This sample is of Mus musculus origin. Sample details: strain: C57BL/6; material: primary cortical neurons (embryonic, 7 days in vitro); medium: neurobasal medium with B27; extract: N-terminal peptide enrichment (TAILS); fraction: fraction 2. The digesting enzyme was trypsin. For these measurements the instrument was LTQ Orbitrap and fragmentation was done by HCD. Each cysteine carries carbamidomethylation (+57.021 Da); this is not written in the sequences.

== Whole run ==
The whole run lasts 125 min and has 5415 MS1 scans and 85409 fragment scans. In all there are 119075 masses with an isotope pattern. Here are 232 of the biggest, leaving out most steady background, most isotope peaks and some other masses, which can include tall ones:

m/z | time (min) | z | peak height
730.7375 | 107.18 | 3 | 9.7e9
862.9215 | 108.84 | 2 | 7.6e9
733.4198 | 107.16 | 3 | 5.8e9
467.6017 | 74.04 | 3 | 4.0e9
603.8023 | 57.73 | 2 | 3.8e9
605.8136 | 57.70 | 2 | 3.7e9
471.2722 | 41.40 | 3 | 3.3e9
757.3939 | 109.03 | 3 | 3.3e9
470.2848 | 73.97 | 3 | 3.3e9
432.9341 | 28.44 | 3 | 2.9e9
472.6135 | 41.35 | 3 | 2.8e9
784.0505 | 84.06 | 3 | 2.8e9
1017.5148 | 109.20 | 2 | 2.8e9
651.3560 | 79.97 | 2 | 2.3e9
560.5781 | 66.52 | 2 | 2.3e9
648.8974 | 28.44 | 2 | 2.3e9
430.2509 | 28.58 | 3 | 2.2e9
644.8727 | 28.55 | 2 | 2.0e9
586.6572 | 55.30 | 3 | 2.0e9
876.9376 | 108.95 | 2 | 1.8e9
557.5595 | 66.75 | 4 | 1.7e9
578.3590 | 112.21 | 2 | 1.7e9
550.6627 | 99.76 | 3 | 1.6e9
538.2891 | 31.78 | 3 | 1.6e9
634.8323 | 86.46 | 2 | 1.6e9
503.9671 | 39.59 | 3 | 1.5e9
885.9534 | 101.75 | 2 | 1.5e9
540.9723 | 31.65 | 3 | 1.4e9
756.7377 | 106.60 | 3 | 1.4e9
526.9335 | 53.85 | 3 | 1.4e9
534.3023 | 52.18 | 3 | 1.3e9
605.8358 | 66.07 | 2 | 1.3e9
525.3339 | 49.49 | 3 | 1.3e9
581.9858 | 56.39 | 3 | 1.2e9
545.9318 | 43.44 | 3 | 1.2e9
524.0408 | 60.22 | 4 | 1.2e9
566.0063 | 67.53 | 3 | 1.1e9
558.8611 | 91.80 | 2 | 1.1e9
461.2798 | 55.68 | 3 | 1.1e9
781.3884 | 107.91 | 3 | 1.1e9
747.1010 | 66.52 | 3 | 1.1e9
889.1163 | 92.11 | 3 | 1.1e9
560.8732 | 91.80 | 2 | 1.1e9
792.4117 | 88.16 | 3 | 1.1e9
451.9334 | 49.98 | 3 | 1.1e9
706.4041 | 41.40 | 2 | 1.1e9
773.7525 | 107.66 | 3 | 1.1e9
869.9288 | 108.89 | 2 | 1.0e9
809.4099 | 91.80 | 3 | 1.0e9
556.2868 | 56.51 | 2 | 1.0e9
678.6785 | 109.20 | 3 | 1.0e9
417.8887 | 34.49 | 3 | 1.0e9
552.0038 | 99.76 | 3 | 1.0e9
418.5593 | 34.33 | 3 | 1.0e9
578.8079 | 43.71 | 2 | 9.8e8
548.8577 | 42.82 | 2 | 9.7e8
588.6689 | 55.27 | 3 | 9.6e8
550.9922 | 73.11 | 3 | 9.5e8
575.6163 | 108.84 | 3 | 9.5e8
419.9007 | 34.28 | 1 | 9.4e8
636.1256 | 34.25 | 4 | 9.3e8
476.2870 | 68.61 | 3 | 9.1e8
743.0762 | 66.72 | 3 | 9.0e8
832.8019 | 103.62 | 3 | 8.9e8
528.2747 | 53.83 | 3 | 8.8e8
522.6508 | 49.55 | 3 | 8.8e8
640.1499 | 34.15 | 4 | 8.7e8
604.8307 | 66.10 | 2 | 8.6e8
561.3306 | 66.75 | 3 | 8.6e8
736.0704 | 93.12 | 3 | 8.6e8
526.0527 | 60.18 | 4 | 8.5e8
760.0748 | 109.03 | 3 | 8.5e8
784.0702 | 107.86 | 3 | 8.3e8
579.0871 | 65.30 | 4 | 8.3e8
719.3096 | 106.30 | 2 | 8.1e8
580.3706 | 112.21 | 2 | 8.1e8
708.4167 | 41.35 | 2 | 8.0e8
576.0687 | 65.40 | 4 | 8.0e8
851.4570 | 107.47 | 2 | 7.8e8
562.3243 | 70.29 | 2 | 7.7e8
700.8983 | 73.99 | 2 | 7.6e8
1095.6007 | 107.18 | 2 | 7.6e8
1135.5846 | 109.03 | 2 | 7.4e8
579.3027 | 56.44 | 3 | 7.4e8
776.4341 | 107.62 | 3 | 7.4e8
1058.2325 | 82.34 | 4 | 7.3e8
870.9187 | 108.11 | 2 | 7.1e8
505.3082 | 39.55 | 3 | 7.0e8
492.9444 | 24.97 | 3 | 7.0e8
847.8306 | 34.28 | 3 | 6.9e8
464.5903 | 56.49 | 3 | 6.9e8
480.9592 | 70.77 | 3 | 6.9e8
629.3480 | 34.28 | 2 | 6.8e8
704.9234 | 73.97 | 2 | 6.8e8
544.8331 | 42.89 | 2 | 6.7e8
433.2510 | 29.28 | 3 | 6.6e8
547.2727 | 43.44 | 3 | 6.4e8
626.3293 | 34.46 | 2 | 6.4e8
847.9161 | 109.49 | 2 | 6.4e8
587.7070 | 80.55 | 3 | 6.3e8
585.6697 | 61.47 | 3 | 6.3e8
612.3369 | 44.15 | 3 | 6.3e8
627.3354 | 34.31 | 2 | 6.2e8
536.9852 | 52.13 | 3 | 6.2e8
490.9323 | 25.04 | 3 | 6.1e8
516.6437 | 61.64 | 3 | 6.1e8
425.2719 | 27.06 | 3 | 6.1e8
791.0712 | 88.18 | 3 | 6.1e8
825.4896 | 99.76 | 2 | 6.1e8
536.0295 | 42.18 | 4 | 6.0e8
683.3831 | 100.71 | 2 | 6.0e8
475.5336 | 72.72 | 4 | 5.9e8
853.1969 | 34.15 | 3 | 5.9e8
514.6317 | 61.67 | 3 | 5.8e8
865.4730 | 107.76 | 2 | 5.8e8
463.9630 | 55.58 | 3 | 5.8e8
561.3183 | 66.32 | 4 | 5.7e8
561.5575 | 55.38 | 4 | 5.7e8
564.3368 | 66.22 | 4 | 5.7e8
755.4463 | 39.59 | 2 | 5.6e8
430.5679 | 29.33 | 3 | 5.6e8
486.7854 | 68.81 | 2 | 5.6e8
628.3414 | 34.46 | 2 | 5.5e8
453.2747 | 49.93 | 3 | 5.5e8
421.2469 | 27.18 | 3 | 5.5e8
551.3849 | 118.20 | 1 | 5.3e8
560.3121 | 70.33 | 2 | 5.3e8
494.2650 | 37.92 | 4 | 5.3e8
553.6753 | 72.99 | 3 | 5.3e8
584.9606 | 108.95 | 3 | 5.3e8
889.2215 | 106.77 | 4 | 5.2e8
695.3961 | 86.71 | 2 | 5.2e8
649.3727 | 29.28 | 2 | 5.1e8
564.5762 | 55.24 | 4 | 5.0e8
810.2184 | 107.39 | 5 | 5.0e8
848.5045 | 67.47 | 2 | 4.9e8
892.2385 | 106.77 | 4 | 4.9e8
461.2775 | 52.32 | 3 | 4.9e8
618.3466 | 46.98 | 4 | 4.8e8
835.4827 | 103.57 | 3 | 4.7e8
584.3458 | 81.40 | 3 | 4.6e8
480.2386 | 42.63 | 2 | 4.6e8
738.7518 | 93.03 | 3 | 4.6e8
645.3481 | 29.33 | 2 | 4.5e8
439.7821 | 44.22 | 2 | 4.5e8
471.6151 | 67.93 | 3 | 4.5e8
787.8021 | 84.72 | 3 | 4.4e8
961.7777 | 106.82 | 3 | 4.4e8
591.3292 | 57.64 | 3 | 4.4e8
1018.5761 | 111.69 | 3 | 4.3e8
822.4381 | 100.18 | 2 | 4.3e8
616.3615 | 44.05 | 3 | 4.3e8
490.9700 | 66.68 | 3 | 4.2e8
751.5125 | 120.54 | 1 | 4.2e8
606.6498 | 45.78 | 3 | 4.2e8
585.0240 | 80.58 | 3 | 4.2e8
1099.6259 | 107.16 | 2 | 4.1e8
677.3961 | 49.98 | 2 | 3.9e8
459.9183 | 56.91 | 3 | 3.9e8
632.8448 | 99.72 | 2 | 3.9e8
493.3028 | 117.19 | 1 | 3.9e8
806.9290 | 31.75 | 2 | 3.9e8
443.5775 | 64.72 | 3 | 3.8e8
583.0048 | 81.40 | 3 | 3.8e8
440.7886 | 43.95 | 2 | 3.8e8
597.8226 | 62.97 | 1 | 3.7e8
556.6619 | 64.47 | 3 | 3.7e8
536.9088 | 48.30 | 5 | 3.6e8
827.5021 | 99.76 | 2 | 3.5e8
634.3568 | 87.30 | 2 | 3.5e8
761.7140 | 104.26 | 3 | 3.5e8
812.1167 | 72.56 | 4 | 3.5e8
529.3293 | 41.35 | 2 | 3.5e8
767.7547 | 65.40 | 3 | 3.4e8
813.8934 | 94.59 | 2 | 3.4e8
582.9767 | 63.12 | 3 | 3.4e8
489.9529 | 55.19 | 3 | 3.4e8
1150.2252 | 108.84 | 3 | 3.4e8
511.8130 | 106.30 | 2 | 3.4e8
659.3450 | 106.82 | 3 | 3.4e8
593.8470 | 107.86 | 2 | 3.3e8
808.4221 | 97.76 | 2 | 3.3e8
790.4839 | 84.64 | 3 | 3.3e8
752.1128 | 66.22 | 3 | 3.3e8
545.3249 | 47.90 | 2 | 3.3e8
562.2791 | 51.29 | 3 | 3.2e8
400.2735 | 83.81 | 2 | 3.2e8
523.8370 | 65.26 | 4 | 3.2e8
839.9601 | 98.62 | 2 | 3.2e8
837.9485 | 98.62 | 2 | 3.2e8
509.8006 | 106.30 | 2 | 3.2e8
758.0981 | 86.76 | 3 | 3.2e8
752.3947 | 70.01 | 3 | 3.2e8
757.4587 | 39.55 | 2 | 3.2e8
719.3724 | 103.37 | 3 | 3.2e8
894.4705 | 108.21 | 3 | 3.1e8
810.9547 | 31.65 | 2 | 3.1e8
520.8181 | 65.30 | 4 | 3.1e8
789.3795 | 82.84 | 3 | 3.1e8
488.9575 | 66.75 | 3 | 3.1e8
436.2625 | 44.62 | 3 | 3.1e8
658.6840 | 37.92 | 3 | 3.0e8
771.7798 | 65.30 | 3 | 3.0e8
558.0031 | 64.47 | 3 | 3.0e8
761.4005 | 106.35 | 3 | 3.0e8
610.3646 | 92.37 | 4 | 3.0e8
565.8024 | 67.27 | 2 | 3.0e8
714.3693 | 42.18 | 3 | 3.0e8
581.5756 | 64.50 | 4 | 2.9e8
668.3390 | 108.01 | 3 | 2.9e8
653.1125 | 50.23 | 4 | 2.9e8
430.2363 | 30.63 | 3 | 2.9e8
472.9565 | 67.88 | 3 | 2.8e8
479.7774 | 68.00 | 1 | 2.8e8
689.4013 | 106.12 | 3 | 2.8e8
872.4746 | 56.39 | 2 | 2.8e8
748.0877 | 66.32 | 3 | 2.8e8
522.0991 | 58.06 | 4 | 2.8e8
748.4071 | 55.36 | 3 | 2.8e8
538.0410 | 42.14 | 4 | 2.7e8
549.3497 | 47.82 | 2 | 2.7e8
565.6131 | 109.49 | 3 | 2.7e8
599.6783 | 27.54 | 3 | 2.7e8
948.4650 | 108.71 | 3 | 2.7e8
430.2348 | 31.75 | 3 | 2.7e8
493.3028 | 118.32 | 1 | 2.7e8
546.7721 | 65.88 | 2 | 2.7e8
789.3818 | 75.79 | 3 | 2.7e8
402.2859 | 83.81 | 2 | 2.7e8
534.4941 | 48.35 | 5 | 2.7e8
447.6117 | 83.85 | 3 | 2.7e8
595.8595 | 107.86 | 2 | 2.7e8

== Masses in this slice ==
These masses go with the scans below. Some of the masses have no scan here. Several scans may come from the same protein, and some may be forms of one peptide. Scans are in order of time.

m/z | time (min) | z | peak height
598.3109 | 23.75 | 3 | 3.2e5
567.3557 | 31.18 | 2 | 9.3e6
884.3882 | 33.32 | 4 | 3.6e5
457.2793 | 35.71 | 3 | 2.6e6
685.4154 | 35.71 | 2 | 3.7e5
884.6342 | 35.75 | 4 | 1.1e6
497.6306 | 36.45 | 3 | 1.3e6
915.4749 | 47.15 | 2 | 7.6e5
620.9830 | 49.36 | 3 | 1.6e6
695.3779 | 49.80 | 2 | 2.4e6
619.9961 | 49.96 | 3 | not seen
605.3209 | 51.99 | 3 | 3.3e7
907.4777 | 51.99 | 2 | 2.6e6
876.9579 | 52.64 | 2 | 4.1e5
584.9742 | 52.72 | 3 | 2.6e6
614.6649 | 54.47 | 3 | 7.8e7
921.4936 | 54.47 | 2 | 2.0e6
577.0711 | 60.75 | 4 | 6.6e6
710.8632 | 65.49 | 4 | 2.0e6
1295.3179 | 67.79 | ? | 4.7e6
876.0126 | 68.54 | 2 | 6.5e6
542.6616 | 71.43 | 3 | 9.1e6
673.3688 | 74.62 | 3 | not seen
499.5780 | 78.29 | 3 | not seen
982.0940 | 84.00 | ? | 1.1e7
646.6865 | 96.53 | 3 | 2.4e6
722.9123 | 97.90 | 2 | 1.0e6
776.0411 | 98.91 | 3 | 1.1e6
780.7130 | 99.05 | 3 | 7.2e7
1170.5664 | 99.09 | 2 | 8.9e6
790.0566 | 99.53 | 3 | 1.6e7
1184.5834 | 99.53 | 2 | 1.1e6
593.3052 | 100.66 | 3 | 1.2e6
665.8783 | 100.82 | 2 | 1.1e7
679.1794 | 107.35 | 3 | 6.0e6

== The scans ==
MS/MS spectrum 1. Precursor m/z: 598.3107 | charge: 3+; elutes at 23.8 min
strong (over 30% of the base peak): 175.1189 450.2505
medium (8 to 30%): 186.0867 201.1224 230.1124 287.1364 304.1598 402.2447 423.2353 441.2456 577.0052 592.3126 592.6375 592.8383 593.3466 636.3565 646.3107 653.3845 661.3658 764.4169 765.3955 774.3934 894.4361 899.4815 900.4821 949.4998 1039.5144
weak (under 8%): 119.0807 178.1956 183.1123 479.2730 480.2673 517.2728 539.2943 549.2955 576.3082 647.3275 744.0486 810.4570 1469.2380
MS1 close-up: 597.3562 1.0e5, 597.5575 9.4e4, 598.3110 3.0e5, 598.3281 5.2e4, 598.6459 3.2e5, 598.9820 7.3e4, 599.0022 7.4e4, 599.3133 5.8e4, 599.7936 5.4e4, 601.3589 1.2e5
Ions assigned: 175.12 = y1 | 201.12 = a2 | 402.24 = y3 | 423.24 = internal-HK(me2)E | 441.25 = y7-H2O²⁺ | 450.25 = y7²⁺ | 517.27 = y4 | 592.31 = precursor-H2O³⁺ | 592.64 = precursor-NH3³⁺ | 592.84 = y9²⁺ | 646.31 = y5 | 661.37 = y10²⁺ | 765.40 = b6 | 774.39 = y12-NH3²⁺ | 894.44 = b7 | 899.48 = y7 | 900.48 = y7 iso1
Proposed peptide: EVQDHK(me2)EPK(me2)EDINR
Confidence: probable, 90%
Alternative assignments: none in contention

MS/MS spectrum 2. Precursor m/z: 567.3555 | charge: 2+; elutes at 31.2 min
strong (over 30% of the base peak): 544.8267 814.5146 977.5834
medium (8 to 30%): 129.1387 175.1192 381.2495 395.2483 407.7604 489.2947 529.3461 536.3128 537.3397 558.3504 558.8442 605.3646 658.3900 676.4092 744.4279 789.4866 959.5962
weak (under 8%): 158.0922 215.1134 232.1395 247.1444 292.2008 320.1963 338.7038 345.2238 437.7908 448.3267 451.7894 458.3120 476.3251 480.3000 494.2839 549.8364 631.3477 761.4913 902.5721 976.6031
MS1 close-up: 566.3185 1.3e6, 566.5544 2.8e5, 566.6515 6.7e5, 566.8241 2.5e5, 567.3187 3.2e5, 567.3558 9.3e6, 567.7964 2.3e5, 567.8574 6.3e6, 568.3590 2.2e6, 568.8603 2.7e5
Ions assigned: 129.14 = a1 | 158.09 = y1-NH3 | 175.12 = y1 | 215.11 = y2-NH3 | 232.14 = y2 | 292.20 = a2 | 320.20 = b2 | 338.70 = b5²⁺ | 345.22 = y3 | 395.25 = b6²⁺ | 407.76 = y7²⁺ | 448.33 = a3 | 451.79 = b7²⁺ | 458.31 = y4 | 476.33 = b3 | 480.30 = b8²⁺ | 489.29 = y8²⁺ | 529.35 = y5 | 558.35 = precursor-H2O²⁺ | 558.84 = precursor-NH3²⁺ | 605.36 = b4 | 658.39 = y6 | 676.41 = b5 | 761.49 = a6 | 789.49 = b6 | 814.51 = y7 | 902.57 = b7 | 959.60 = b8 | 977.58 = y8
Proposed peptide: (me2)-KYK(me2)EALLGR
Confidence: likely, 75%
Alternative assignments: K(me2)YK(me2)EALLGR, unlikely, 15%
The peaks do not settle the modification site.

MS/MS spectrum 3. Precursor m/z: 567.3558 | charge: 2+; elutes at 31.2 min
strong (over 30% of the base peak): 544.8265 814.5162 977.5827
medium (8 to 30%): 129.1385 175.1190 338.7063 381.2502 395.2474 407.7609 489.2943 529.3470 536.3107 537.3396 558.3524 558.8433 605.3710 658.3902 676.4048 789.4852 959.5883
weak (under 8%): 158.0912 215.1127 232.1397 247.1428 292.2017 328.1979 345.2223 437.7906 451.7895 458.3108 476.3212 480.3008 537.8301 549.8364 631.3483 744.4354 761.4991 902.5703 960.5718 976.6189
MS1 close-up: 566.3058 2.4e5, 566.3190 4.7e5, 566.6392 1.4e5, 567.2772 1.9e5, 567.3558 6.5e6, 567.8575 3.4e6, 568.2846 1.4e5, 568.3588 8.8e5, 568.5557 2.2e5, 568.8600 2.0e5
Ions assigned: 129.14 = a1 | 158.09 = y1-NH3 | 175.12 = y1 | 215.11 = y2-NH3 | 232.14 = y2 | 292.20 = a2 | 328.20 = y3-NH3 | 338.71 = b5²⁺ | 345.22 = y3 | 395.25 = b6²⁺ | 407.76 = y7²⁺ | 451.79 = b7²⁺ | 458.31 = y4 | 476.32 = b3 | 480.30 = b8²⁺ | 489.29 = y8²⁺ | 529.35 = y5 | 558.35 = precursor-H2O²⁺ | 558.84 = precursor-NH3²⁺ | 605.37 = b4 | 658.39 = y6 | 676.40 = b5 | 789.49 = b6 | 814.52 = y7 | 902.57 = b7 | 959.59 = b8 | 977.58 = y8
Proposed peptide: (me2)-KYK(me2)EALLGR
Confidence: likely, 75%
Alternative assignments: K(me2)YK(me2)EALLGR, unlikely, 15%
The peaks do not settle the modification site.

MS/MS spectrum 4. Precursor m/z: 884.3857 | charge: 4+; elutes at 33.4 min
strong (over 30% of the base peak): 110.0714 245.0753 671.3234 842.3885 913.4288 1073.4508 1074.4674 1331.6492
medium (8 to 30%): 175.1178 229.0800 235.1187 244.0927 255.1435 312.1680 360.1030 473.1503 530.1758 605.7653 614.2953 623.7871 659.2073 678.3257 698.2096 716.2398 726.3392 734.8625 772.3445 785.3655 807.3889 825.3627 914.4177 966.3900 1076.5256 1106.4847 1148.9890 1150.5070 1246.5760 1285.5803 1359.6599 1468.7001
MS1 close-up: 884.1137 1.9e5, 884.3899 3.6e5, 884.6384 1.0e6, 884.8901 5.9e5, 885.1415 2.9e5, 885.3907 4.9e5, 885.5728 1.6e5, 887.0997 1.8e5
Ions assigned: 110.07 = immonium H | 175.12 = y1 | 229.08 = b2 | 235.12 = internal-HP | 244.09 = internal-GEG | 245.08 = internal-DE | 255.14 = y2-NH3 | 312.17 = y3-NH3 | 360.10 = internal-DED | 473.15 = b4 | 530.18 = b5 | 605.77 = y14²⁺ | 614.30 = y8 | 659.21 = b6 | 671.32 = y9 | 716.24 = b7 | 785.37 = y10 | 825.36 = y11-NH3 | 842.39 = y11 | 913.43 = y12 | 966.39 = b9 | 1073.45 = y13 | 1106.48 = b24²⁺ | 1148.99 = y27-NH3²⁺
Proposed peptide: (ac)-ADEDGEGIHPSAPHRNGGGGGGSGLHCAGNGGGGGGGPR
Confidence: probable, 90%
Alternative assignments: none in contention

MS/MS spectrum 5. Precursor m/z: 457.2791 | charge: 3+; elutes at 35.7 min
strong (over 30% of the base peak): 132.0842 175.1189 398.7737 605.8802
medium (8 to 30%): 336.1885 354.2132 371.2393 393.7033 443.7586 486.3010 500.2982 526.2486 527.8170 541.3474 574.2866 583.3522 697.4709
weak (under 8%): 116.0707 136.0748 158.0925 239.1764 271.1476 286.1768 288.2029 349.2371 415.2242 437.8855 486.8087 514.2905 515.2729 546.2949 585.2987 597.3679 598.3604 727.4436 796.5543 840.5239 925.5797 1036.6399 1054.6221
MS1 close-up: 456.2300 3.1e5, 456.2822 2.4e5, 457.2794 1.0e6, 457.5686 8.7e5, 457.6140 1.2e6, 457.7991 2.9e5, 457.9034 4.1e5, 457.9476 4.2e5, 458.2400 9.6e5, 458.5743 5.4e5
Ions assigned: 132.08 = a1 | 158.09 = y1-NH3 | 175.12 = y1 | 286.18 = internal-K(me2)E | 349.24 = y6²⁺ | 354.21 = y3-NH3 | 371.24 = y3 | 398.77 = y7²⁺ | 443.76 = b7²⁺ | 500.30 = b8²⁺ | 514.29 = internal-K(me2)EEV | 527.82 = y9²⁺ | 541.35 = y5 | 546.29 = a4 | 574.29 = b4 | 597.37 = y10-NH3²⁺ | 598.36 = b10²⁺ | 605.88 = y10²⁺ | 697.47 = y6 | 925.58 = y8 | 1054.62 = y9
Proposed peptide: (me2)-MK(me2)EEVK(me2)GIPVR
Confidence: probable, 90%
Alternative assignments: none in contention

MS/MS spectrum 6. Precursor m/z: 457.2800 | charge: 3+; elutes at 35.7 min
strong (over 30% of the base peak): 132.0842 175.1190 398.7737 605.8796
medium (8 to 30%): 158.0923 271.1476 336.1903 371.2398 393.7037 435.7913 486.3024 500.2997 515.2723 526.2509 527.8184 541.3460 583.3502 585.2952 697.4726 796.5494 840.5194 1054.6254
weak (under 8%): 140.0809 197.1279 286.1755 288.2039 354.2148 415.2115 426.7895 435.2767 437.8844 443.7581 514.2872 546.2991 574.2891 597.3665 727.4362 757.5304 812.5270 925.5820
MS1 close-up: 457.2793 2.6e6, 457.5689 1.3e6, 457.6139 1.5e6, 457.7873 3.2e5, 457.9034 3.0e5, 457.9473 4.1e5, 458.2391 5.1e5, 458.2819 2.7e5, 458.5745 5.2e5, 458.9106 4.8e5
The same precursor as scan 5 and at about the same time. Shared peaks include that scan's y3, y5, y6, y7²⁺, y8, y9, y9²⁺ and y10²⁺.
Ions assigned: 132.08 = a1 | 158.09 = y1-NH3 | 175.12 = y1 | 197.13 = internal-PV | 286.18 = internal-K(me2)E | 354.21 = y3-NH3 | 371.24 = y3 | 398.77 = y7²⁺ | 443.76 = b7²⁺ | 500.30 = b8²⁺ | 514.29 = internal-K(me2)EEV | 527.82 = y9²⁺ | 541.35 = y5 | 546.30 = a4 | 574.29 = b4 | 597.37 = y10-NH3²⁺ | 605.88 = y10²⁺ | 697.47 = y6 | 925.58 = y8 | 1054.63 = y9
Proposed peptide: (me2)-MK(me2)EEVK(me2)GIPVR
Confidence: probable, 90%
Alternative assignments: none in contention

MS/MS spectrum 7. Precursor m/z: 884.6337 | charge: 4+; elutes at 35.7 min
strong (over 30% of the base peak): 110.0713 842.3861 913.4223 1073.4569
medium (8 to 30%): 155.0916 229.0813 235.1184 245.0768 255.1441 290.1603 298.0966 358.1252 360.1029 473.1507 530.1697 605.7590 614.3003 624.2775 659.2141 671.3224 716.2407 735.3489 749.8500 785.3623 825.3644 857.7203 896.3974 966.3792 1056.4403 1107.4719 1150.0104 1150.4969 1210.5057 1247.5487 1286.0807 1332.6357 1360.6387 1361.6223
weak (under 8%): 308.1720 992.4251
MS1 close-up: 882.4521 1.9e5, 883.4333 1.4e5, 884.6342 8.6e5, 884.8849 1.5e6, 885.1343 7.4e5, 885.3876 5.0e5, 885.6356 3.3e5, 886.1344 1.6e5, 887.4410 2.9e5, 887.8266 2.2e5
Ions assigned: 110.07 = immonium H | 235.12 = internal-HP | 245.08 = internal-DE | 255.14 = y2-NH3 | 298.10 = internal-HC | 308.17 = internal-GIH | 360.10 = internal-DED | 605.76 = y14²⁺ | 614.30 = y8 | 671.32 = y9 | 785.36 = y10 | 825.36 = y11-NH3 | 842.39 = y11 | 896.40 = y12-NH3 | 913.42 = y12 | 1073.46 = y13 | 1210.51 = y14
Proposed peptide: (carb)-ADEDGEGIHPSAPHRNGGGGGGSGLHCAGNGGGGGGGPR
Confidence: unlikely, 30%
Alternative assignments: none in contention

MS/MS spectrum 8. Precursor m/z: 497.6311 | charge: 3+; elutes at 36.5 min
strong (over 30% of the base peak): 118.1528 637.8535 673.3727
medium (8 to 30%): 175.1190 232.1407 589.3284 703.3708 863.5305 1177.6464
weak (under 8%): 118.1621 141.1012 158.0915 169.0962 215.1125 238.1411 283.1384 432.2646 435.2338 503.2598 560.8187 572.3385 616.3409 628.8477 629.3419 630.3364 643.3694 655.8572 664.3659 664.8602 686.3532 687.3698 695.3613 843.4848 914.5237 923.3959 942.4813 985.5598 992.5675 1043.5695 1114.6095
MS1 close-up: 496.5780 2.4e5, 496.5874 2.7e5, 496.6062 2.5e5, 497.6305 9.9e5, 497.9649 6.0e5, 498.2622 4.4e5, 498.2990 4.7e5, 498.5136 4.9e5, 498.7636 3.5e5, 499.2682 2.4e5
Ions assigned: 118.15 = a1 | 141.10 = internal-AP-CO | 158.09 = y1-NH3 | 169.10 = internal-AP | 175.12 = y1 | 215.11 = y2-NH3 | 232.14 = y2 | 283.14 = internal-PGQ | 432.26 = y8²⁺ | 503.26 = y5 | 560.82 = y10²⁺ | 572.34 = internal-PGQEK(me2+4) | 589.33 = y11²⁺ | 616.34 = y6 | 628.85 = y12-H2O²⁺ | 629.34 = y12-NH3²⁺ | 637.85 = y12²⁺ | 664.37 = y13-H2O²⁺ | 664.86 = y13-NH3²⁺ | 673.37 = y13²⁺ | 686.35 = y7-NH3 | 703.37 = y7 | 863.53 = y8 | 992.57 = y9 | 1177.65 = y11
Proposed peptide: (me2+4)-LAPGQEK(me2+4)SLAAEGR
Confidence: probable, 90%
Alternative assignments: none in contention

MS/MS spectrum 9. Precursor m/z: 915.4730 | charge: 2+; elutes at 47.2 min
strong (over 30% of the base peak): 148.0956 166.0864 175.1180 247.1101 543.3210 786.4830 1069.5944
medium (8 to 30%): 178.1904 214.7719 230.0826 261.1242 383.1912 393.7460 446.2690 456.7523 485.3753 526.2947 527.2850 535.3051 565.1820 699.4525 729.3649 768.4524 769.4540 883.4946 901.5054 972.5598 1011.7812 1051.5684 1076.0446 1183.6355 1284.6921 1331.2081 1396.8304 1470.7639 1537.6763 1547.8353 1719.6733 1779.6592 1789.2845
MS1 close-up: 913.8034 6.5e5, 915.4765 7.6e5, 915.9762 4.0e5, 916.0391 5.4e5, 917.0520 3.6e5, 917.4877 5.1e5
Ions assigned: 175.12 = y1 | 247.11 = b2 | 261.12 = internal-M(ox)L | 446.27 = y4 | 526.29 = y5-NH3 | 535.31 = y10²⁺ | 543.32 = y5 | 699.45 = y6 | 769.45 = y7-NH3 | 786.48 = y7 | 883.49 = y8-H2O | 901.51 = y8 | 972.56 = y9 | 1069.59 = y10 | 1183.64 = y11 | 1284.69 = y12 | 1470.76 = y14
Proposed peptide: VM(ox)LGETNPADSK(me2)PGTIR
Confidence: probable, 90%
Alternative assignments: none in contention

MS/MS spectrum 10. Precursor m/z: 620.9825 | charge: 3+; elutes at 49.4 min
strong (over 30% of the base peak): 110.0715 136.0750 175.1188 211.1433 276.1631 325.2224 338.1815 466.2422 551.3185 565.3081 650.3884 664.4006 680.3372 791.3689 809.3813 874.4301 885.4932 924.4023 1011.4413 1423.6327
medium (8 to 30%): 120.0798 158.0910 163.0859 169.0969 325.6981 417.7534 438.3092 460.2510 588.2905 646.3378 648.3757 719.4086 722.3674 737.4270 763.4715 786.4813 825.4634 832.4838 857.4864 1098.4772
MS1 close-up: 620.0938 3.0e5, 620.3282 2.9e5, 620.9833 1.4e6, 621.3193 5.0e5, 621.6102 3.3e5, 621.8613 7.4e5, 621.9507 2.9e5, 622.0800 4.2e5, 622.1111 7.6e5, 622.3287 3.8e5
Ions assigned: 136.08 = immonium Y | 158.09 = y1-NH3 | 169.10 = internal-PA | 175.12 = y1 | 211.14 = b2 | 325.22 = internal-PAK(me2) | 338.18 = y2 | 438.31 = b4 | 466.24 = y3 | 551.32 = internal-PAK(me2)PE | 565.31 = y4 | 650.39 = internal-PAK(me2)PEV | 664.40 = b6 | 680.34 = y5 | 763.47 = b7 | 791.37 = y6-H2O | 809.38 = y6 | 832.48 = b8-H2O | 874.43 = y15²⁺ | 924.40 = y7 | 1011.44 = y8 | 1098.48 = y9 | 1423.63 = y12
Proposed peptide: LPAK(me2)PEVSSDEDVQYR
Confidence: probable, 85%
Alternative assignments: none in contention

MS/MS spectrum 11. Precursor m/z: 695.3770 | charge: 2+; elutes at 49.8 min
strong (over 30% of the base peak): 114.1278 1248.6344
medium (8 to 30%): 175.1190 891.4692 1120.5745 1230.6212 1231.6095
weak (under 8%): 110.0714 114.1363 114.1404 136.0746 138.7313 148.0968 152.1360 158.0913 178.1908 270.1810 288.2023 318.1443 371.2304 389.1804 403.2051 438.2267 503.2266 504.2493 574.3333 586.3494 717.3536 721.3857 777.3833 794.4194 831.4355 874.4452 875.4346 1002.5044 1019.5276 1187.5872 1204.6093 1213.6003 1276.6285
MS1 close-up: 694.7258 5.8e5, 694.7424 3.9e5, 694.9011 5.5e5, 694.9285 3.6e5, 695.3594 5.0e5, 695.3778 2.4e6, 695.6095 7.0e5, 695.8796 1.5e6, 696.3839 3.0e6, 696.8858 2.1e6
Ions assigned: 114.13 = a1 | 136.07 = immonium Y | 158.09 = y1-NH3 | 175.12 = y1 | 270.18 = b2 | 288.20 = y2 | 318.14 = internal-PGY | 371.23 = b3 | 389.18 = internal-PGYA | 503.23 = internal-PGYAN | 574.33 = y5 | 777.38 = y7-NH3 | 794.42 = y7 | 874.45 = y8-NH3 | 891.47 = y8 | 1002.50 = y9-NH3 | 1019.53 = y9 | 1120.57 = y10 | 1230.62 = y11-H2O | 1231.61 = y11-NH3 | 1248.63 = y11
Proposed peptide: (me2)-IQTQPGYANTLR
Confidence: probable, 90%
Alternative assignments: none in contention

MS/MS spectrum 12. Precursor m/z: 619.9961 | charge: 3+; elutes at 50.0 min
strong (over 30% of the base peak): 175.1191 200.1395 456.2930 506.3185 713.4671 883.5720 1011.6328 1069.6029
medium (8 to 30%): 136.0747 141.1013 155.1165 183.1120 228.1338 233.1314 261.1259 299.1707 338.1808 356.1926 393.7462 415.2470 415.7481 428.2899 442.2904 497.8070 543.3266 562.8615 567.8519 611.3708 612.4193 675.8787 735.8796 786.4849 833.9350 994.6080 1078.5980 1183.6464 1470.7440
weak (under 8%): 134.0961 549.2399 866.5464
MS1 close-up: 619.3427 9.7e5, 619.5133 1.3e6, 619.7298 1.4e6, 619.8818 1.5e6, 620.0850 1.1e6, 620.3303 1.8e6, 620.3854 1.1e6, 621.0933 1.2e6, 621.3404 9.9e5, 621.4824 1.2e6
Ions assigned: 175.12 = y1 | 393.75 = y7²⁺ | 543.33 = y5 | 735.88 = y14²⁺ | 786.48 = y7 | 1069.60 = y10 | 1183.65 = y11
Proposed peptide: (me2)-VM(ox)LGETNPADSK(me2)PGTIR
Confidence: possible, 40%
Alternative assignments: none in contention

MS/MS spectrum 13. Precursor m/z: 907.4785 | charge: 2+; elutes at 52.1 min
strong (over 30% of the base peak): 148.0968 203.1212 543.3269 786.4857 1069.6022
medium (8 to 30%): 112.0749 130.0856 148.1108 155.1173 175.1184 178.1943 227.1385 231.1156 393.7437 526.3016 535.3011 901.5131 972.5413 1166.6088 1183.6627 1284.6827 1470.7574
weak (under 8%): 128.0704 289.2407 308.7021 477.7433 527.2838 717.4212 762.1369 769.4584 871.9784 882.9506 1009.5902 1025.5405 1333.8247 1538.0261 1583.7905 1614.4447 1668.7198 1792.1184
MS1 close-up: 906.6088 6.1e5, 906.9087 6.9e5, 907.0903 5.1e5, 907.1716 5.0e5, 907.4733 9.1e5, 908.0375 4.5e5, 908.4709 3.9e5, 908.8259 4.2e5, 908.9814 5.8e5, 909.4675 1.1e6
Against scan 9, the neutral mass is about 15.99 Da lighter. Recurring here: that scan's y5, y7, y8, y9, y10, y10²⁺, y12 and y14. Shifted by that mass: that scan's b2 to 231.12.
Ions assigned: 175.12 = y1 | 203.12 = a2 | 231.12 = b2 | 526.30 = y5-NH3 | 527.28 = internal-PADSK(me2) | 535.30 = y10²⁺ | 543.33 = y5 | 769.46 = y7-NH3 | 786.49 = y7 | 901.51 = y8 | 972.54 = y9 | 1069.60 = y10 | 1166.61 = y11-NH3 | 1183.66 = y11 | 1284.68 = y12 | 1470.76 = y14
Proposed peptide: VMLGETNPADSK(me2)PGTIR
Confidence: probable, 90%
Alternative assignments: none in contention

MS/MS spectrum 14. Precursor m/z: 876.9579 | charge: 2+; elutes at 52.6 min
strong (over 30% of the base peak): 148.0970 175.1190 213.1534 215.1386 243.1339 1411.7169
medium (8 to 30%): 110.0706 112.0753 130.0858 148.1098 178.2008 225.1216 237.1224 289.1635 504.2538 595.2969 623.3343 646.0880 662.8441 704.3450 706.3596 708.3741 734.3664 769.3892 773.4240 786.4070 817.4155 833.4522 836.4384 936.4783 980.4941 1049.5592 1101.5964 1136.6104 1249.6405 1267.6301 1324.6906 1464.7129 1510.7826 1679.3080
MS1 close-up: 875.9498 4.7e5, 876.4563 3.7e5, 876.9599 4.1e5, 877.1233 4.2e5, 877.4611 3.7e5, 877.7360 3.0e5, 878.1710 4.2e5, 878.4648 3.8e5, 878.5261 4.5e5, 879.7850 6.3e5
Ions assigned: 110.07 = immonium H | 175.12 = y1 | 215.14 = a2 | 225.12 = b2-H2O | 243.13 = b2 | 662.84 = y10²⁺ | 704.35 = y5 | 706.36 = y11²⁺ | 708.37 = b12²⁺ | 773.42 = b7 | 936.48 = b8 | 980.49 = y7 | 1049.56 = b9 | 1136.61 = y8 | 1249.64 = y9-H2O | 1324.69 = y10 | 1411.72 = y11 | 1510.78 = y12
Proposed peptide: EIVSGMK(me2)YIQHTYR
Confidence: probable, 90%
Alternative assignments: none in contention

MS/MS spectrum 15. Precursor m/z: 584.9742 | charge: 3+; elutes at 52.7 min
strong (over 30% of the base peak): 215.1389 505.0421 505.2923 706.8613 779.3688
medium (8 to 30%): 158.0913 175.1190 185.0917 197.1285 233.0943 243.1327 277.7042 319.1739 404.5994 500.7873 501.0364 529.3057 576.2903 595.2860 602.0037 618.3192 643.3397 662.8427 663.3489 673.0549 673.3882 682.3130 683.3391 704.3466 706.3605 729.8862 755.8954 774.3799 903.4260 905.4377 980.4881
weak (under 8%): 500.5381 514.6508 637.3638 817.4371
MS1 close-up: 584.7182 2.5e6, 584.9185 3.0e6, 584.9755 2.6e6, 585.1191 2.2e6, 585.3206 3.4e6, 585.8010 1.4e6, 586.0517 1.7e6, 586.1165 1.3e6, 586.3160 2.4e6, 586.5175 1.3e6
The same neutral mass as scan 14, at another charge and at about the same time. The peaks in common include that scan's b2, y1, y5, y7, y10²⁺ and y11²⁺.
Ions assigned: 158.09 = y1-NH3 | 175.12 = y1 | 215.14 = a2 | 243.13 = b2 | 576.29 = y4 | 662.84 = y10²⁺ | 663.35 = y10²⁺ iso1 | 704.35 = y5 | 706.36 = y11²⁺ | 706.86 = y11²⁺ iso1 | 755.90 = y12²⁺ | 817.44 = y6 | 980.49 = y7
Proposed peptide: EIVSGMK(me2)YIQHTYR
Confidence: probable, 85%
Alternative assignments: none in contention

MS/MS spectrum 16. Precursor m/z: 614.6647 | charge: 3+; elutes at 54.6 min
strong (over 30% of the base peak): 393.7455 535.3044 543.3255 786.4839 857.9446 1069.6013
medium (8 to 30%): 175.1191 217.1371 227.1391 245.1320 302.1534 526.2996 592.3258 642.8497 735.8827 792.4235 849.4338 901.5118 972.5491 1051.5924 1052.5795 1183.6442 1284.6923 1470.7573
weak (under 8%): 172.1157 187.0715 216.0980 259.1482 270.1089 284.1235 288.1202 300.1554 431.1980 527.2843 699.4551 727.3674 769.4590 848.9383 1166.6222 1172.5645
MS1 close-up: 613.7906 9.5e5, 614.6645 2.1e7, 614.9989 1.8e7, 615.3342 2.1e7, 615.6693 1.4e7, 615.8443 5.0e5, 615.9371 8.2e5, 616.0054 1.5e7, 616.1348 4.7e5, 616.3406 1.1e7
Against scan 13, this peptide measures about 28.03 Da heavier. Recurring here: that scan's y7, y8, y9, y10, y10²⁺, y11, y12 and y14. Shifted by that mass: scan 13's b2 to 259.15.
Ions assigned: 175.12 = y1 | 187.07 = internal-GE | 216.10 = internal-TN | 217.14 = internal-ML-CO | 245.13 = internal-ML | 259.15 = b2 | 270.11 = internal-GET-H2O | 284.12 = internal-PAD | 288.12 = internal-GET | 300.16 = internal-LGE | 302.15 = internal-MLG | 393.75 = y7²⁺ | 431.20 = internal-MLGE | 526.30 = y5-NH3 | 527.28 = internal-PADSK(me2) | 535.30 = y10²⁺ | 543.33 = y5 | 592.33 = y11²⁺ | 642.85 = y12²⁺ | 699.46 = y6 | 727.37 = b14²⁺ | 735.88 = y14²⁺ | 769.46 = y7-NH3 | 786.48 = y7 | 792.42 = y15²⁺ | 848.94 = y16-H2O²⁺ | 849.43 = y16-NH3²⁺ | 857.94 = y16²⁺ | 901.51 = y8 | 972.55 = y9 | 1051.59 = y10-H2O | 1052.58 = y10-NH3 | 1069.60 = y10 | 1166.62 = y11-NH3 | 1183.64 = y11 | 1284.69 = y12 | 1470.76 = y14
Proposed peptide: (me2)-VMLGETNPADSK(me2)PGTIR
Confidence: probable, 90%
Alternative assignments: none in contention

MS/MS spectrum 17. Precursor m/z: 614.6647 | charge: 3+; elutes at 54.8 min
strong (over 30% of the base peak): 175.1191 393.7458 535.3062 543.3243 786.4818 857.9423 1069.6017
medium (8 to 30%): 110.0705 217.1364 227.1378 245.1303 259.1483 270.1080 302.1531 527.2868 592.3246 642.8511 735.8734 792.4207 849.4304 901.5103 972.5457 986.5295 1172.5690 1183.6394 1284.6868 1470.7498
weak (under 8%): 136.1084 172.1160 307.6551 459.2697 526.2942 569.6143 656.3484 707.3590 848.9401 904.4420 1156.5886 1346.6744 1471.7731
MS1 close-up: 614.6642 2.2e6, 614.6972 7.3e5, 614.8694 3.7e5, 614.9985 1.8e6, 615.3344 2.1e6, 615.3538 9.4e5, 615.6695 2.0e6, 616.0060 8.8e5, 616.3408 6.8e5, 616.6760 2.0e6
The same precursor as scan 16 and at about the same time. The peaks in common include that scan's y11, y11²⁺, y12, y12²⁺, y14, y14²⁺, y15²⁺ and y16²⁺.
Ions assigned: 175.12 = y1 | 217.14 = internal-ML-CO | 245.13 = internal-ML | 259.15 = b2 | 302.15 = internal-MLG | 393.75 = y7²⁺ | 526.29 = y5-NH3 | 535.31 = y10²⁺ | 543.32 = y5 | 592.32 = y11²⁺ | 642.85 = y12²⁺ | 735.87 = y14²⁺ | 786.48 = y7 | 792.42 = y15²⁺ | 848.94 = y16-H2O²⁺ | 849.43 = y16-NH3²⁺ | 857.94 = y16²⁺ | 901.51 = y8 | 972.55 = y9 | 1069.60 = y10 | 1183.64 = y11 | 1284.69 = y12 | 1470.75 = y14
Proposed peptide: (me2)-VMLGETNPADSK(me2)PGTIR
Confidence: probable, 90%
Alternative assignments: none in contention

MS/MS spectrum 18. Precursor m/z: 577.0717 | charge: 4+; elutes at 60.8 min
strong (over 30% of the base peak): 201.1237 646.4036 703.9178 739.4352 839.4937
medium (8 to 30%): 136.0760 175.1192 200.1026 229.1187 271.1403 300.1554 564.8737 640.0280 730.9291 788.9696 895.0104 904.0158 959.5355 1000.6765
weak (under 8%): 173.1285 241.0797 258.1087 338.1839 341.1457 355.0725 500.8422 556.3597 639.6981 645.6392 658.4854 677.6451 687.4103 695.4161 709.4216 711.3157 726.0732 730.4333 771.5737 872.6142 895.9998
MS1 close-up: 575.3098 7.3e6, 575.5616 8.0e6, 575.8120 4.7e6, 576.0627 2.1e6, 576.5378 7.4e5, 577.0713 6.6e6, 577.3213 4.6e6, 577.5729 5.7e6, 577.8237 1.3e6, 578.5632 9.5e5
Ions assigned: -
Proposed peptide: unknown

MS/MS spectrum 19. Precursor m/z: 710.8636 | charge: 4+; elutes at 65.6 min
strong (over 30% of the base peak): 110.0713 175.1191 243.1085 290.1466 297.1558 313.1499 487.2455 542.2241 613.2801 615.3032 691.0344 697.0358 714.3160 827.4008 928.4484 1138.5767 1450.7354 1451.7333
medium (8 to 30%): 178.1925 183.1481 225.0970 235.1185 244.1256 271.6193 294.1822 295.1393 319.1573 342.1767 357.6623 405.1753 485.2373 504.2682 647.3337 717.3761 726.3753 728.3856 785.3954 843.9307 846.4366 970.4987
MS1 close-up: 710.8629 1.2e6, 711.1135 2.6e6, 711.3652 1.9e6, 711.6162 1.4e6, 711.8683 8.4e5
Ions assigned: 110.07 = immonium H | 175.12 = y1 | 225.10 = internal-SH | 235.12 = internal-HP | 243.11 = internal-NQ | 271.62 = y4²⁺ | 290.15 = y2 | 295.14 = internal-PSQ-H2O | 297.16 = internal-PAQ | 313.15 = internal-PSQ | 342.18 = internal-NQV | 357.66 = y6²⁺ | 405.18 = y3 | 485.24 = b6 | 542.22 = y4 | 714.32 = y6 | 726.38 = b8 | 785.40 = y14-H2O²⁺ | 827.40 = y7 | 928.45 = y8 | 1138.58 = y10 | 1450.74 = y13 | 1451.73 = y13 iso1
Proposed peptide: (me2)-GSSGPAQINQVVSHPSQPLTITAHDDR
Confidence: possible, 40%
Alternative assignments: none in contention

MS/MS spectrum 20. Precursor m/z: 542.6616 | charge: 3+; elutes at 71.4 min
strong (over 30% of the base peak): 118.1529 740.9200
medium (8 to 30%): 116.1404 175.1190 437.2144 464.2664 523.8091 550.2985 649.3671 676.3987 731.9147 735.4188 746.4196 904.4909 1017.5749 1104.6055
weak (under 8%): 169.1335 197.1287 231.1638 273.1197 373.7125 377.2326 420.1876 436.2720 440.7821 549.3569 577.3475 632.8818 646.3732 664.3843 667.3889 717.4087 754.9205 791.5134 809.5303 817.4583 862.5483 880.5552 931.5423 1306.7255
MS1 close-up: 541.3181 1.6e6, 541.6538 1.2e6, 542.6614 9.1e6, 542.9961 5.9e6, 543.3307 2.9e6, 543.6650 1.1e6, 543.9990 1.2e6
Ions assigned: 118.15 = a1 | 169.13 = internal-PV-CO | 175.12 = y1 | 197.13 = internal-PV | 273.12 = y2-NH3 | 373.71 = y6²⁺ | 377.23 = internal-ESK(me2+4) | 420.19 = y3-NH3 | 437.21 = y3 | 440.78 = b8²⁺ | 464.27 = internal-ESK(me2+4)S | 550.30 = y4 | 632.88 = y11²⁺ | 649.37 = y5 | 667.39 = y12-H2O²⁺ | 676.40 = y12²⁺ | 731.91 = y13-H2O²⁺ | 740.92 = y13²⁺ | 746.42 = y6 | 791.51 = b7-H2O | 817.46 = y7 | 862.55 = b8-H2O | 880.56 = b8 | 904.49 = y8 | 1017.57 = y9 | 1104.61 = y10
Proposed peptide: (me2+4)-IESK(me2+4)SISAPVIFDR
Confidence: probable, 90%
Alternative assignments: none in contention

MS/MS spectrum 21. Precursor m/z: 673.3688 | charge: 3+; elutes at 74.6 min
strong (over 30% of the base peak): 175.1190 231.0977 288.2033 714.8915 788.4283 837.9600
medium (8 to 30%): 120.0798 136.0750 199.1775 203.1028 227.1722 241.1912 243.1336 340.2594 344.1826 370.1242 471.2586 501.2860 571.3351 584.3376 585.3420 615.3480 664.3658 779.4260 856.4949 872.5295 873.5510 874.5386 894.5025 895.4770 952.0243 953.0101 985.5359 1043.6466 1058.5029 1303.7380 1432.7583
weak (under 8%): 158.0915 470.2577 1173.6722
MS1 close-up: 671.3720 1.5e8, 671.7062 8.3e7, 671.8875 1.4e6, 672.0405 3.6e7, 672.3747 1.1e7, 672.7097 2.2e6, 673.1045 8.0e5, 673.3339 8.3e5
Ions assigned: 120.08 = immonium F | 158.09 = y1-NH3 | 175.12 = y1 | 203.10 = a2 | 231.10 = b2 | 243.13 = internal-EI | 344.18 = b3 | 571.34 = y10²⁺ | 615.35 = y6 | 664.37 = y12²⁺ | 714.89 = y13²⁺ | 779.43 = y14-H2O²⁺ | 788.43 = y14²⁺ | 837.96 = y15²⁺ | 856.49 = y8 | 894.50 = y16²⁺ | 985.54 = y9
Proposed peptide: TEIVFTGEK(me2)EQLAQAVAR
Confidence: probable, 90%
Alternative assignments: none in contention

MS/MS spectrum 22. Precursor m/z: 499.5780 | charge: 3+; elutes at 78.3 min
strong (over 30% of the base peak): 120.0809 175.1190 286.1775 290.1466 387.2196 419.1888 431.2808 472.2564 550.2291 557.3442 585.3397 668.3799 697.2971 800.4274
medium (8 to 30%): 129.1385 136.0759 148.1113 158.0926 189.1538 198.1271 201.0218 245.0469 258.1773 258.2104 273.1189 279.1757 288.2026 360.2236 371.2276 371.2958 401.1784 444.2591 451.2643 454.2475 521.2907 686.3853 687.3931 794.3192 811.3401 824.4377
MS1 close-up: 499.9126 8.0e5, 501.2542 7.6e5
Ions assigned: 120.08 = immonium F | 158.09 = y1-NH3 | 175.12 = y1 | 273.12 = y2-NH3 | 286.18 = b2 | 290.15 = y2 | 401.18 = y3-H2O | 419.19 = y3 | 444.26 = a3 | 454.25 = b3-H2O | 472.26 = b3 | 550.23 = y4 | 557.34 = a4 | 585.34 = b4 | 668.38 = b5-H2O | 686.39 = b5 | 697.30 = y5 | 794.32 = y6-NH3 | 800.43 = b6 | 811.34 = y6
Proposed peptide: K(me)E(me)WLTNFMEDR
Confidence: probable, 90%
Alternative assignments: none in contention

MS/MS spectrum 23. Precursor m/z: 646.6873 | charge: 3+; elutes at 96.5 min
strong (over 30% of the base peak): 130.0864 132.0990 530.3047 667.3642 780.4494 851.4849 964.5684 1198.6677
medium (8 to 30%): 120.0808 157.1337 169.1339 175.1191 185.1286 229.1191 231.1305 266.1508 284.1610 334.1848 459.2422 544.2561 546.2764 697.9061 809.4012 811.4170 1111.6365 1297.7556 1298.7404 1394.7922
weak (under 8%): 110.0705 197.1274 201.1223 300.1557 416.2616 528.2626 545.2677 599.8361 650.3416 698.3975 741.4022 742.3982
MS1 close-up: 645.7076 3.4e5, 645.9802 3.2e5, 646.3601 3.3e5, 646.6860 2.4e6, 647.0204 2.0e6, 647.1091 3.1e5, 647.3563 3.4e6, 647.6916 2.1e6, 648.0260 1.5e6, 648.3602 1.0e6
Ions assigned: 110.07 = immonium H | 120.08 = immonium F | 130.09 = a1 | 157.13 = internal-AI-CO | 169.13 = internal-PV-CO | 175.12 = y1 | 185.13 = internal-AI | 197.13 = internal-PV | 201.12 = a2 | 229.12 = b2 | 266.15 = internal-SPV-H2O | 284.16 = internal-SPV | 300.16 = internal-AID | 334.18 = y5²⁺ | 416.26 = y3 | 530.30 = y4 | 544.26 = b5 | 599.84 = y10²⁺ | 650.34 = y5-NH3 | 667.36 = y5 | 697.91 = y12²⁺ | 780.45 = y6 | 809.40 = b8-H2O | 851.48 = y7 | 964.57 = y8 | 1111.64 = y9 | 1198.67 = y10 | 1394.79 = y12
Proposed peptide: (me2)-EAIDSPVSFLALHNQIR
Confidence: probable, 90%
Alternative assignments: none in contention

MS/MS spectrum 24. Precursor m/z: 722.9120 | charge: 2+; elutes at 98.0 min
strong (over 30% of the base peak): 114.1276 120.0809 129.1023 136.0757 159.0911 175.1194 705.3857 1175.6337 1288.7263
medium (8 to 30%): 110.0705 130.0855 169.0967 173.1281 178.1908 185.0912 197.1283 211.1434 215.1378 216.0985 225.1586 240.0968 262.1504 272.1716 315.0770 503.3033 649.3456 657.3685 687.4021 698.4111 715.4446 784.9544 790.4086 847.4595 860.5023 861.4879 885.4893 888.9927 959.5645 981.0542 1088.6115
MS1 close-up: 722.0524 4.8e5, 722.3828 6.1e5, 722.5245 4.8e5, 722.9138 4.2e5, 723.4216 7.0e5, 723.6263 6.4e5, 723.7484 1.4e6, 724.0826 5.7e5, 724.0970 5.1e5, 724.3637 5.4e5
Ions assigned: 120.08 = immonium F | 129.10 = a1 | 175.12 = y1 | 185.09 = internal-PS | 211.14 = internal-LP | 262.15 = y2 | 860.50 = y7 | 959.56 = y8 | 1088.61 = y9 | 1175.63 = y10 | 1288.73 = y11
Proposed peptide: (me2)-QLSEVFIQLPSR
Confidence: probable, 90%
Alternative assignments: none in contention

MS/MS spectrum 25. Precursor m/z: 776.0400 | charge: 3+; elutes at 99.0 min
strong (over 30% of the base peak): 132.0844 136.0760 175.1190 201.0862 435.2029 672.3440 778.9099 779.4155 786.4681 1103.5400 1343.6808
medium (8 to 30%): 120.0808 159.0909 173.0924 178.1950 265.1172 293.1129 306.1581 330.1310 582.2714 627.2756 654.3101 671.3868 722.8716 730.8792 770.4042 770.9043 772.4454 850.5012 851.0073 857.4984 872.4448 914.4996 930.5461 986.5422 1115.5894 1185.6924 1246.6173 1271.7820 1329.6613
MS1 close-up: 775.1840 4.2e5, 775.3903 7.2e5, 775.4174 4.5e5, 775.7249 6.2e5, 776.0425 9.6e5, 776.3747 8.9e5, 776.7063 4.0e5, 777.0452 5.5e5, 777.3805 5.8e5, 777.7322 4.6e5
Ions assigned: 120.08 = immonium F | 136.08 = immonium Y | 173.09 = a2 | 175.12 = y1 | 201.09 = b2 | 265.12 = internal-EY-CO | 293.11 = internal-EY | 330.13 = b3 | 672.34 = y12²⁺ | 722.87 = y13²⁺ | 770.40 = y14-H2O²⁺ | 770.90 = y14-NH3²⁺ | 779.42 = y14²⁺ | 786.47 = y7 | 857.50 = y8 | 986.54 = y9 | 1115.59 = y10 | 1246.62 = y11 | 1343.68 = y12
Proposed peptide: AEEYEFLTPMEEAPK(me)GMLAR
Confidence: likely, 80%
Alternative assignments: none in contention

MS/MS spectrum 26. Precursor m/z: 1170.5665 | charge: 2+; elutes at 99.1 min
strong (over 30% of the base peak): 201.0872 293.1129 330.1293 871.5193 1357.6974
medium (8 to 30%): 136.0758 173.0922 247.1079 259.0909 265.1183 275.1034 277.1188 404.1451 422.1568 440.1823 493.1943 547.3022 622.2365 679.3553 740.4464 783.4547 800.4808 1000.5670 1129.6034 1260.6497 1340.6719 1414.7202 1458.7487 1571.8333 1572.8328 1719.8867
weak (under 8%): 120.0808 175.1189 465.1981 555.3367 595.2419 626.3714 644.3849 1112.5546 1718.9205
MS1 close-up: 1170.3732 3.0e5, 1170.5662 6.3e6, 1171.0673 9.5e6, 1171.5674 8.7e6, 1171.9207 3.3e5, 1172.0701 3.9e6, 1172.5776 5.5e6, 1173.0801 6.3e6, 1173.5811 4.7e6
Ions assigned: 120.08 = immonium F | 136.08 = immonium Y | 173.09 = a2 | 175.12 = y1 | 201.09 = b2 | 259.09 = internal-EE | 265.12 = internal-EY-CO | 275.10 = internal-EY-H2O | 277.12 = internal-EF | 293.11 = internal-EY | 330.13 = b3 | 404.15 = internal-EEY-H2O | 422.16 = internal-EEY | 440.18 = internal-YEF | 465.20 = a4 | 493.19 = b4 | 547.30 = y5 | 555.34 = internal-PK(me2)GML | 622.24 = b5 | 626.37 = internal-PK(me2)GMLA | 679.36 = y12²⁺ | 783.45 = y7-NH3 | 800.48 = y7 | 871.52 = y8 | 1000.57 = y9 | 1129.60 = y10 | 1260.65 = y11 | 1340.67 = y12-NH3 | 1357.70 = y12 | 1458.75 = y13 | 1571.83 = y14 | 1572.83 = y14 iso1
Proposed peptide: AEEYEFLTPMEEAPK(me2)GMLAR
Confidence: probable, 85%
Alternative assignments: none in contention

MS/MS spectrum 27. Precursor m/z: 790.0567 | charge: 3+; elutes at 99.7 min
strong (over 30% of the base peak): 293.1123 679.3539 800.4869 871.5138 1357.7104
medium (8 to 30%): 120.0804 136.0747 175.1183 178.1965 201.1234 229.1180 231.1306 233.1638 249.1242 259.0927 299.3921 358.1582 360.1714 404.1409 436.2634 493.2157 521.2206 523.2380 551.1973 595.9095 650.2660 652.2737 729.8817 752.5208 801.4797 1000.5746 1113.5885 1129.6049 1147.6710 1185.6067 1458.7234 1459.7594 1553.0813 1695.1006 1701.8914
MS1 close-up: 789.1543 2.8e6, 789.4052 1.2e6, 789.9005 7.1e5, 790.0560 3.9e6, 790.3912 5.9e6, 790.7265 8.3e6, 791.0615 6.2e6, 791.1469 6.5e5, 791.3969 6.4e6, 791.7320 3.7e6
Relative to scan 26, this peptide measures about 28.03 Da heavier. Recurring here: that scan's y1, y7, y8, y9, y10, y12, y12²⁺ and y13. Moved by the same mass: that scan's b2 to 229.12, b3 to 358.16, b4 to 521.22, b5 to 650.27.
Ions assigned: 120.08 = immonium F | 136.07 = immonium Y | 175.12 = y1 | 201.12 = a2 | 229.12 = b2 | 259.09 = internal-EE | 293.11 = internal-EY | 358.16 = b3 | 436.26 = y8²⁺ | 521.22 = b4 | 551.20 = internal-EEYE | 650.27 = b5 | 679.35 = y12²⁺ | 729.88 = y13²⁺ | 800.49 = y7 | 871.51 = y8 | 1000.57 = y9 | 1129.60 = y10 | 1357.71 = y12 | 1458.72 = y13 | 1701.89 = y15-NH3
Proposed peptide: (me2)-AEEYEFLTPMEEAPK(me2)GMLAR
Confidence: probable, 90%
Alternative assignments: none in contention

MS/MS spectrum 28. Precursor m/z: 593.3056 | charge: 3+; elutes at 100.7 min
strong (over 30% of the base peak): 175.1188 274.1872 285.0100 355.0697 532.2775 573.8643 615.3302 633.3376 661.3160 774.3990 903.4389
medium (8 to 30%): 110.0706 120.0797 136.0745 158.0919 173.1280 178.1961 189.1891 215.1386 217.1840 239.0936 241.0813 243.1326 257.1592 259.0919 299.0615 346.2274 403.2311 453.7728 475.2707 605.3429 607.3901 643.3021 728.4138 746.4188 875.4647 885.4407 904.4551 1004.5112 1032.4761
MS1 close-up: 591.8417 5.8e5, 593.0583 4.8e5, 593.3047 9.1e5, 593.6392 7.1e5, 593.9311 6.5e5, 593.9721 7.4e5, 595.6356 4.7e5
Ions assigned: 158.09 = y1-NH3 | 175.12 = y1 | 189.19 = a2 | 215.14 = internal-TL | 217.18 = b2 | 241.08 = internal-EE-H2O | 243.13 = internal-IE | 257.16 = y2-NH3 | 259.09 = internal-EE | 274.19 = y2 | 346.23 = b3 | 403.23 = y3 | 475.27 = b4 | 532.28 = y4 | 605.34 = a6 | 615.33 = b6-H2O | 633.34 = b6 | 643.30 = y5-H2O | 661.32 = y5 | 728.41 = b7-H2O | 746.42 = b7 | 774.40 = y6 | 875.46 = b8 | 885.44 = y7-H2O | 903.44 = y7 | 1004.51 = b9 | 1032.48 = y8
Proposed peptide: (me2+4)-AIEEGTLEEIEEEVR
Confidence: probable, 90%
Alternative assignments: none in contention

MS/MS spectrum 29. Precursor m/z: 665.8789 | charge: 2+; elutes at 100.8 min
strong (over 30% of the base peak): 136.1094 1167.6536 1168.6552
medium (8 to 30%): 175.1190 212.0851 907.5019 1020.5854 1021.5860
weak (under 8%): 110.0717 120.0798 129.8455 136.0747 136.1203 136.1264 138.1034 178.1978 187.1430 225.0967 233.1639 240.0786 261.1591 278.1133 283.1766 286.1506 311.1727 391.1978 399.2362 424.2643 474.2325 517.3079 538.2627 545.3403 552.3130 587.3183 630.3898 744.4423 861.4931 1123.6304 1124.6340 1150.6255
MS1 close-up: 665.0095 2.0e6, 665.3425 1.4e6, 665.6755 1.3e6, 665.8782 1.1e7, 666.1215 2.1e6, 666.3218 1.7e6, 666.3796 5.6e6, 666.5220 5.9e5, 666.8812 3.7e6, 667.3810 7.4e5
Ions assigned: 120.08 = immonium F | 136.07 = immonium Y | 136.11 = a1 | 175.12 = y1 | 233.16 = internal-FL-CO | 261.16 = internal-FL | 278.11 = internal-YN | 283.18 = a2 | 286.15 = y2-NH3 | 311.17 = b2 | 391.20 = internal-LYN | 399.24 = y3-NH3 | 424.26 = b3 | 517.31 = y4 | 538.26 = internal-FLYN | 587.32 = b4 | 630.39 = y5 | 744.44 = y6 | 907.50 = y7 | 1020.59 = y8 | 1021.59 = y8 iso1 | 1150.63 = y9-NH3 | 1167.65 = y9 | 1168.66 = y9 iso1
Proposed peptide: (me2+4)-MFLYNLTLQR
Confidence: probable, 90%
Alternative assignments: none in contention

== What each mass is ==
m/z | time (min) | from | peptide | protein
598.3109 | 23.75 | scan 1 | EVQDHK(me2)EPK(me2)EDINR | Ehmt1
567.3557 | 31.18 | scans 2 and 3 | (me2)-KYK(me2)EALLGR (site uncertain) | Arhgdia
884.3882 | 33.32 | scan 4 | (ac)-ADEDGEGIHPSAPHRNGGGGGGSGLHCAGNGGGGGGGPR | Snx27
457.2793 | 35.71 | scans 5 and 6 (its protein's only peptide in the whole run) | (me2)-MK(me2)EEVK(me2)GIPVR | Kif4 (rests on one peptide)
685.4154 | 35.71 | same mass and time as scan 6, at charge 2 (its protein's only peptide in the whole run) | (me2)-MK(me2)EEVK(me2)GIPVR | Kif4 (rests on one peptide)
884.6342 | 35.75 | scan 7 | (carb)-ADEDGEGIHPSAPHRNGGGGGGSGLHCAGNGGGGGGGPR (only a guess) | Snx27, if the peptide is right
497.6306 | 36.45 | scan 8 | (me2+4)-LAPGQEK(me2+4)SLAAEGR | Ehmt1
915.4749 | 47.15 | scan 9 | VM(ox)LGETNPADSK(me2)PGTIR | Nme1 (or a close relative)
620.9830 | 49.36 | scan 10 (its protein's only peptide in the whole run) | LPAK(me2)PEVSSDEDVQYR | Hadha (rests on one peptide)
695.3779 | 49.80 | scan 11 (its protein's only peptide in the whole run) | (me2)-IQTQPGYANTLR | Slc25a3 (rests on one peptide)
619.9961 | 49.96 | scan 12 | (me2)-VM(ox)LGETNPADSK(me2)PGTIR (only a guess) | Nme1 (or a close relative), if the peptide is right
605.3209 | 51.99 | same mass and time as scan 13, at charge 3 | VMLGETNPADSK(me2)PGTIR | Nme1 (or a close relative)
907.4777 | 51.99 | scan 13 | VMLGETNPADSK(me2)PGTIR | Nme1 (or a close relative)
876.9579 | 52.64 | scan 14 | EIVSGMK(me2)YIQHTYR | Arhgdia
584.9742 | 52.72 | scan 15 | EIVSGMK(me2)YIQHTYR | Arhgdia
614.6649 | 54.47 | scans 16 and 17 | (me2)-VMLGETNPADSK(me2)PGTIR | Nme1 (or a close relative)
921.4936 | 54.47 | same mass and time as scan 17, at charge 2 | (me2)-VMLGETNPADSK(me2)PGTIR | Nme1 (or a close relative)
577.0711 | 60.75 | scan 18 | no label | -
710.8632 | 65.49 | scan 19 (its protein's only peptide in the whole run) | (me2)-GSSGPAQINQVVSHPSQPLTITAHDDR (only a guess) | Strn4, if the peptide is right (rests on one peptide)
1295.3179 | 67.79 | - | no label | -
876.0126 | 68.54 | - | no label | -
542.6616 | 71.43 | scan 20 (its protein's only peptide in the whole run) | (me2+4)-IESK(me2+4)SISAPVIFDR | Snx2 (rests on one peptide)
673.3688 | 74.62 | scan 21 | TEIVFTGEK(me2)EQLAQAVAR | Hdlbp
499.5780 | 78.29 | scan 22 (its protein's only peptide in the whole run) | K(me)E(me)WLTNFMEDR | Top2a (or a close relative) (rests on one peptide)
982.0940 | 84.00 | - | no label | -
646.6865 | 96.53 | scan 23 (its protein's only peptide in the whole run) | (me2)-EAIDSPVSFLALHNQIR | Upf1 (rests on one peptide)
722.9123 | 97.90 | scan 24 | (me2)-QLSEVFIQLPSR | Smarca4 (or a close relative)
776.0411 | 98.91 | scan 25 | AEEYEFLTPMEEAPK(me)GMLAR (uncertain) | Arhgdia, if the peptide is right
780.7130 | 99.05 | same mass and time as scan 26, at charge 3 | AEEYEFLTPMEEAPK(me2)GMLAR | Arhgdia
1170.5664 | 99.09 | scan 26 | AEEYEFLTPMEEAPK(me2)GMLAR | Arhgdia
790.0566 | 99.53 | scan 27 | (me2)-AEEYEFLTPMEEAPK(me2)GMLAR | Arhgdia
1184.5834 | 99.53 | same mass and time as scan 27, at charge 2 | (me2)-AEEYEFLTPMEEAPK(me2)GMLAR | Arhgdia
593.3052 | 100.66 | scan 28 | (me2+4)-AIEEGTLEEIEEEVR | Smarca4
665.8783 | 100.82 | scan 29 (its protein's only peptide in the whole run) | (me2+4)-MFLYNLTLQR | Sf3b3 (rests on one peptide)
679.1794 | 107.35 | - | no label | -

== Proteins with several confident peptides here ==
- Scans 1 and 8: 2 peptides of Histone-lysine N-methyltransferase EHMT1 (Ehmt1, Q5DW34). These scans cover residues 224-237 and 653-666 of its 1296 residues.
- Scans 2, 3, 14, 15, 26 and 27: 3 peptides of Rho GDP-dissociation inhibitor 1 (Arhgdia, Q99PT1). These scans cover residues 50-58, 121-134 and 153-172 of its 204 residues. Scan 25 may belong here too.
- Scans 24 and 28: 2 peptides of SWI/SNF-related matrix-associated actin-dependent regulator of chromatin subfamily A member 4 (Smarca4, Q3TKT4). These scans cover residues 1358-1372 and 1446-1457 of its 1613 residues. 1 of the peptides could also come from a close relative.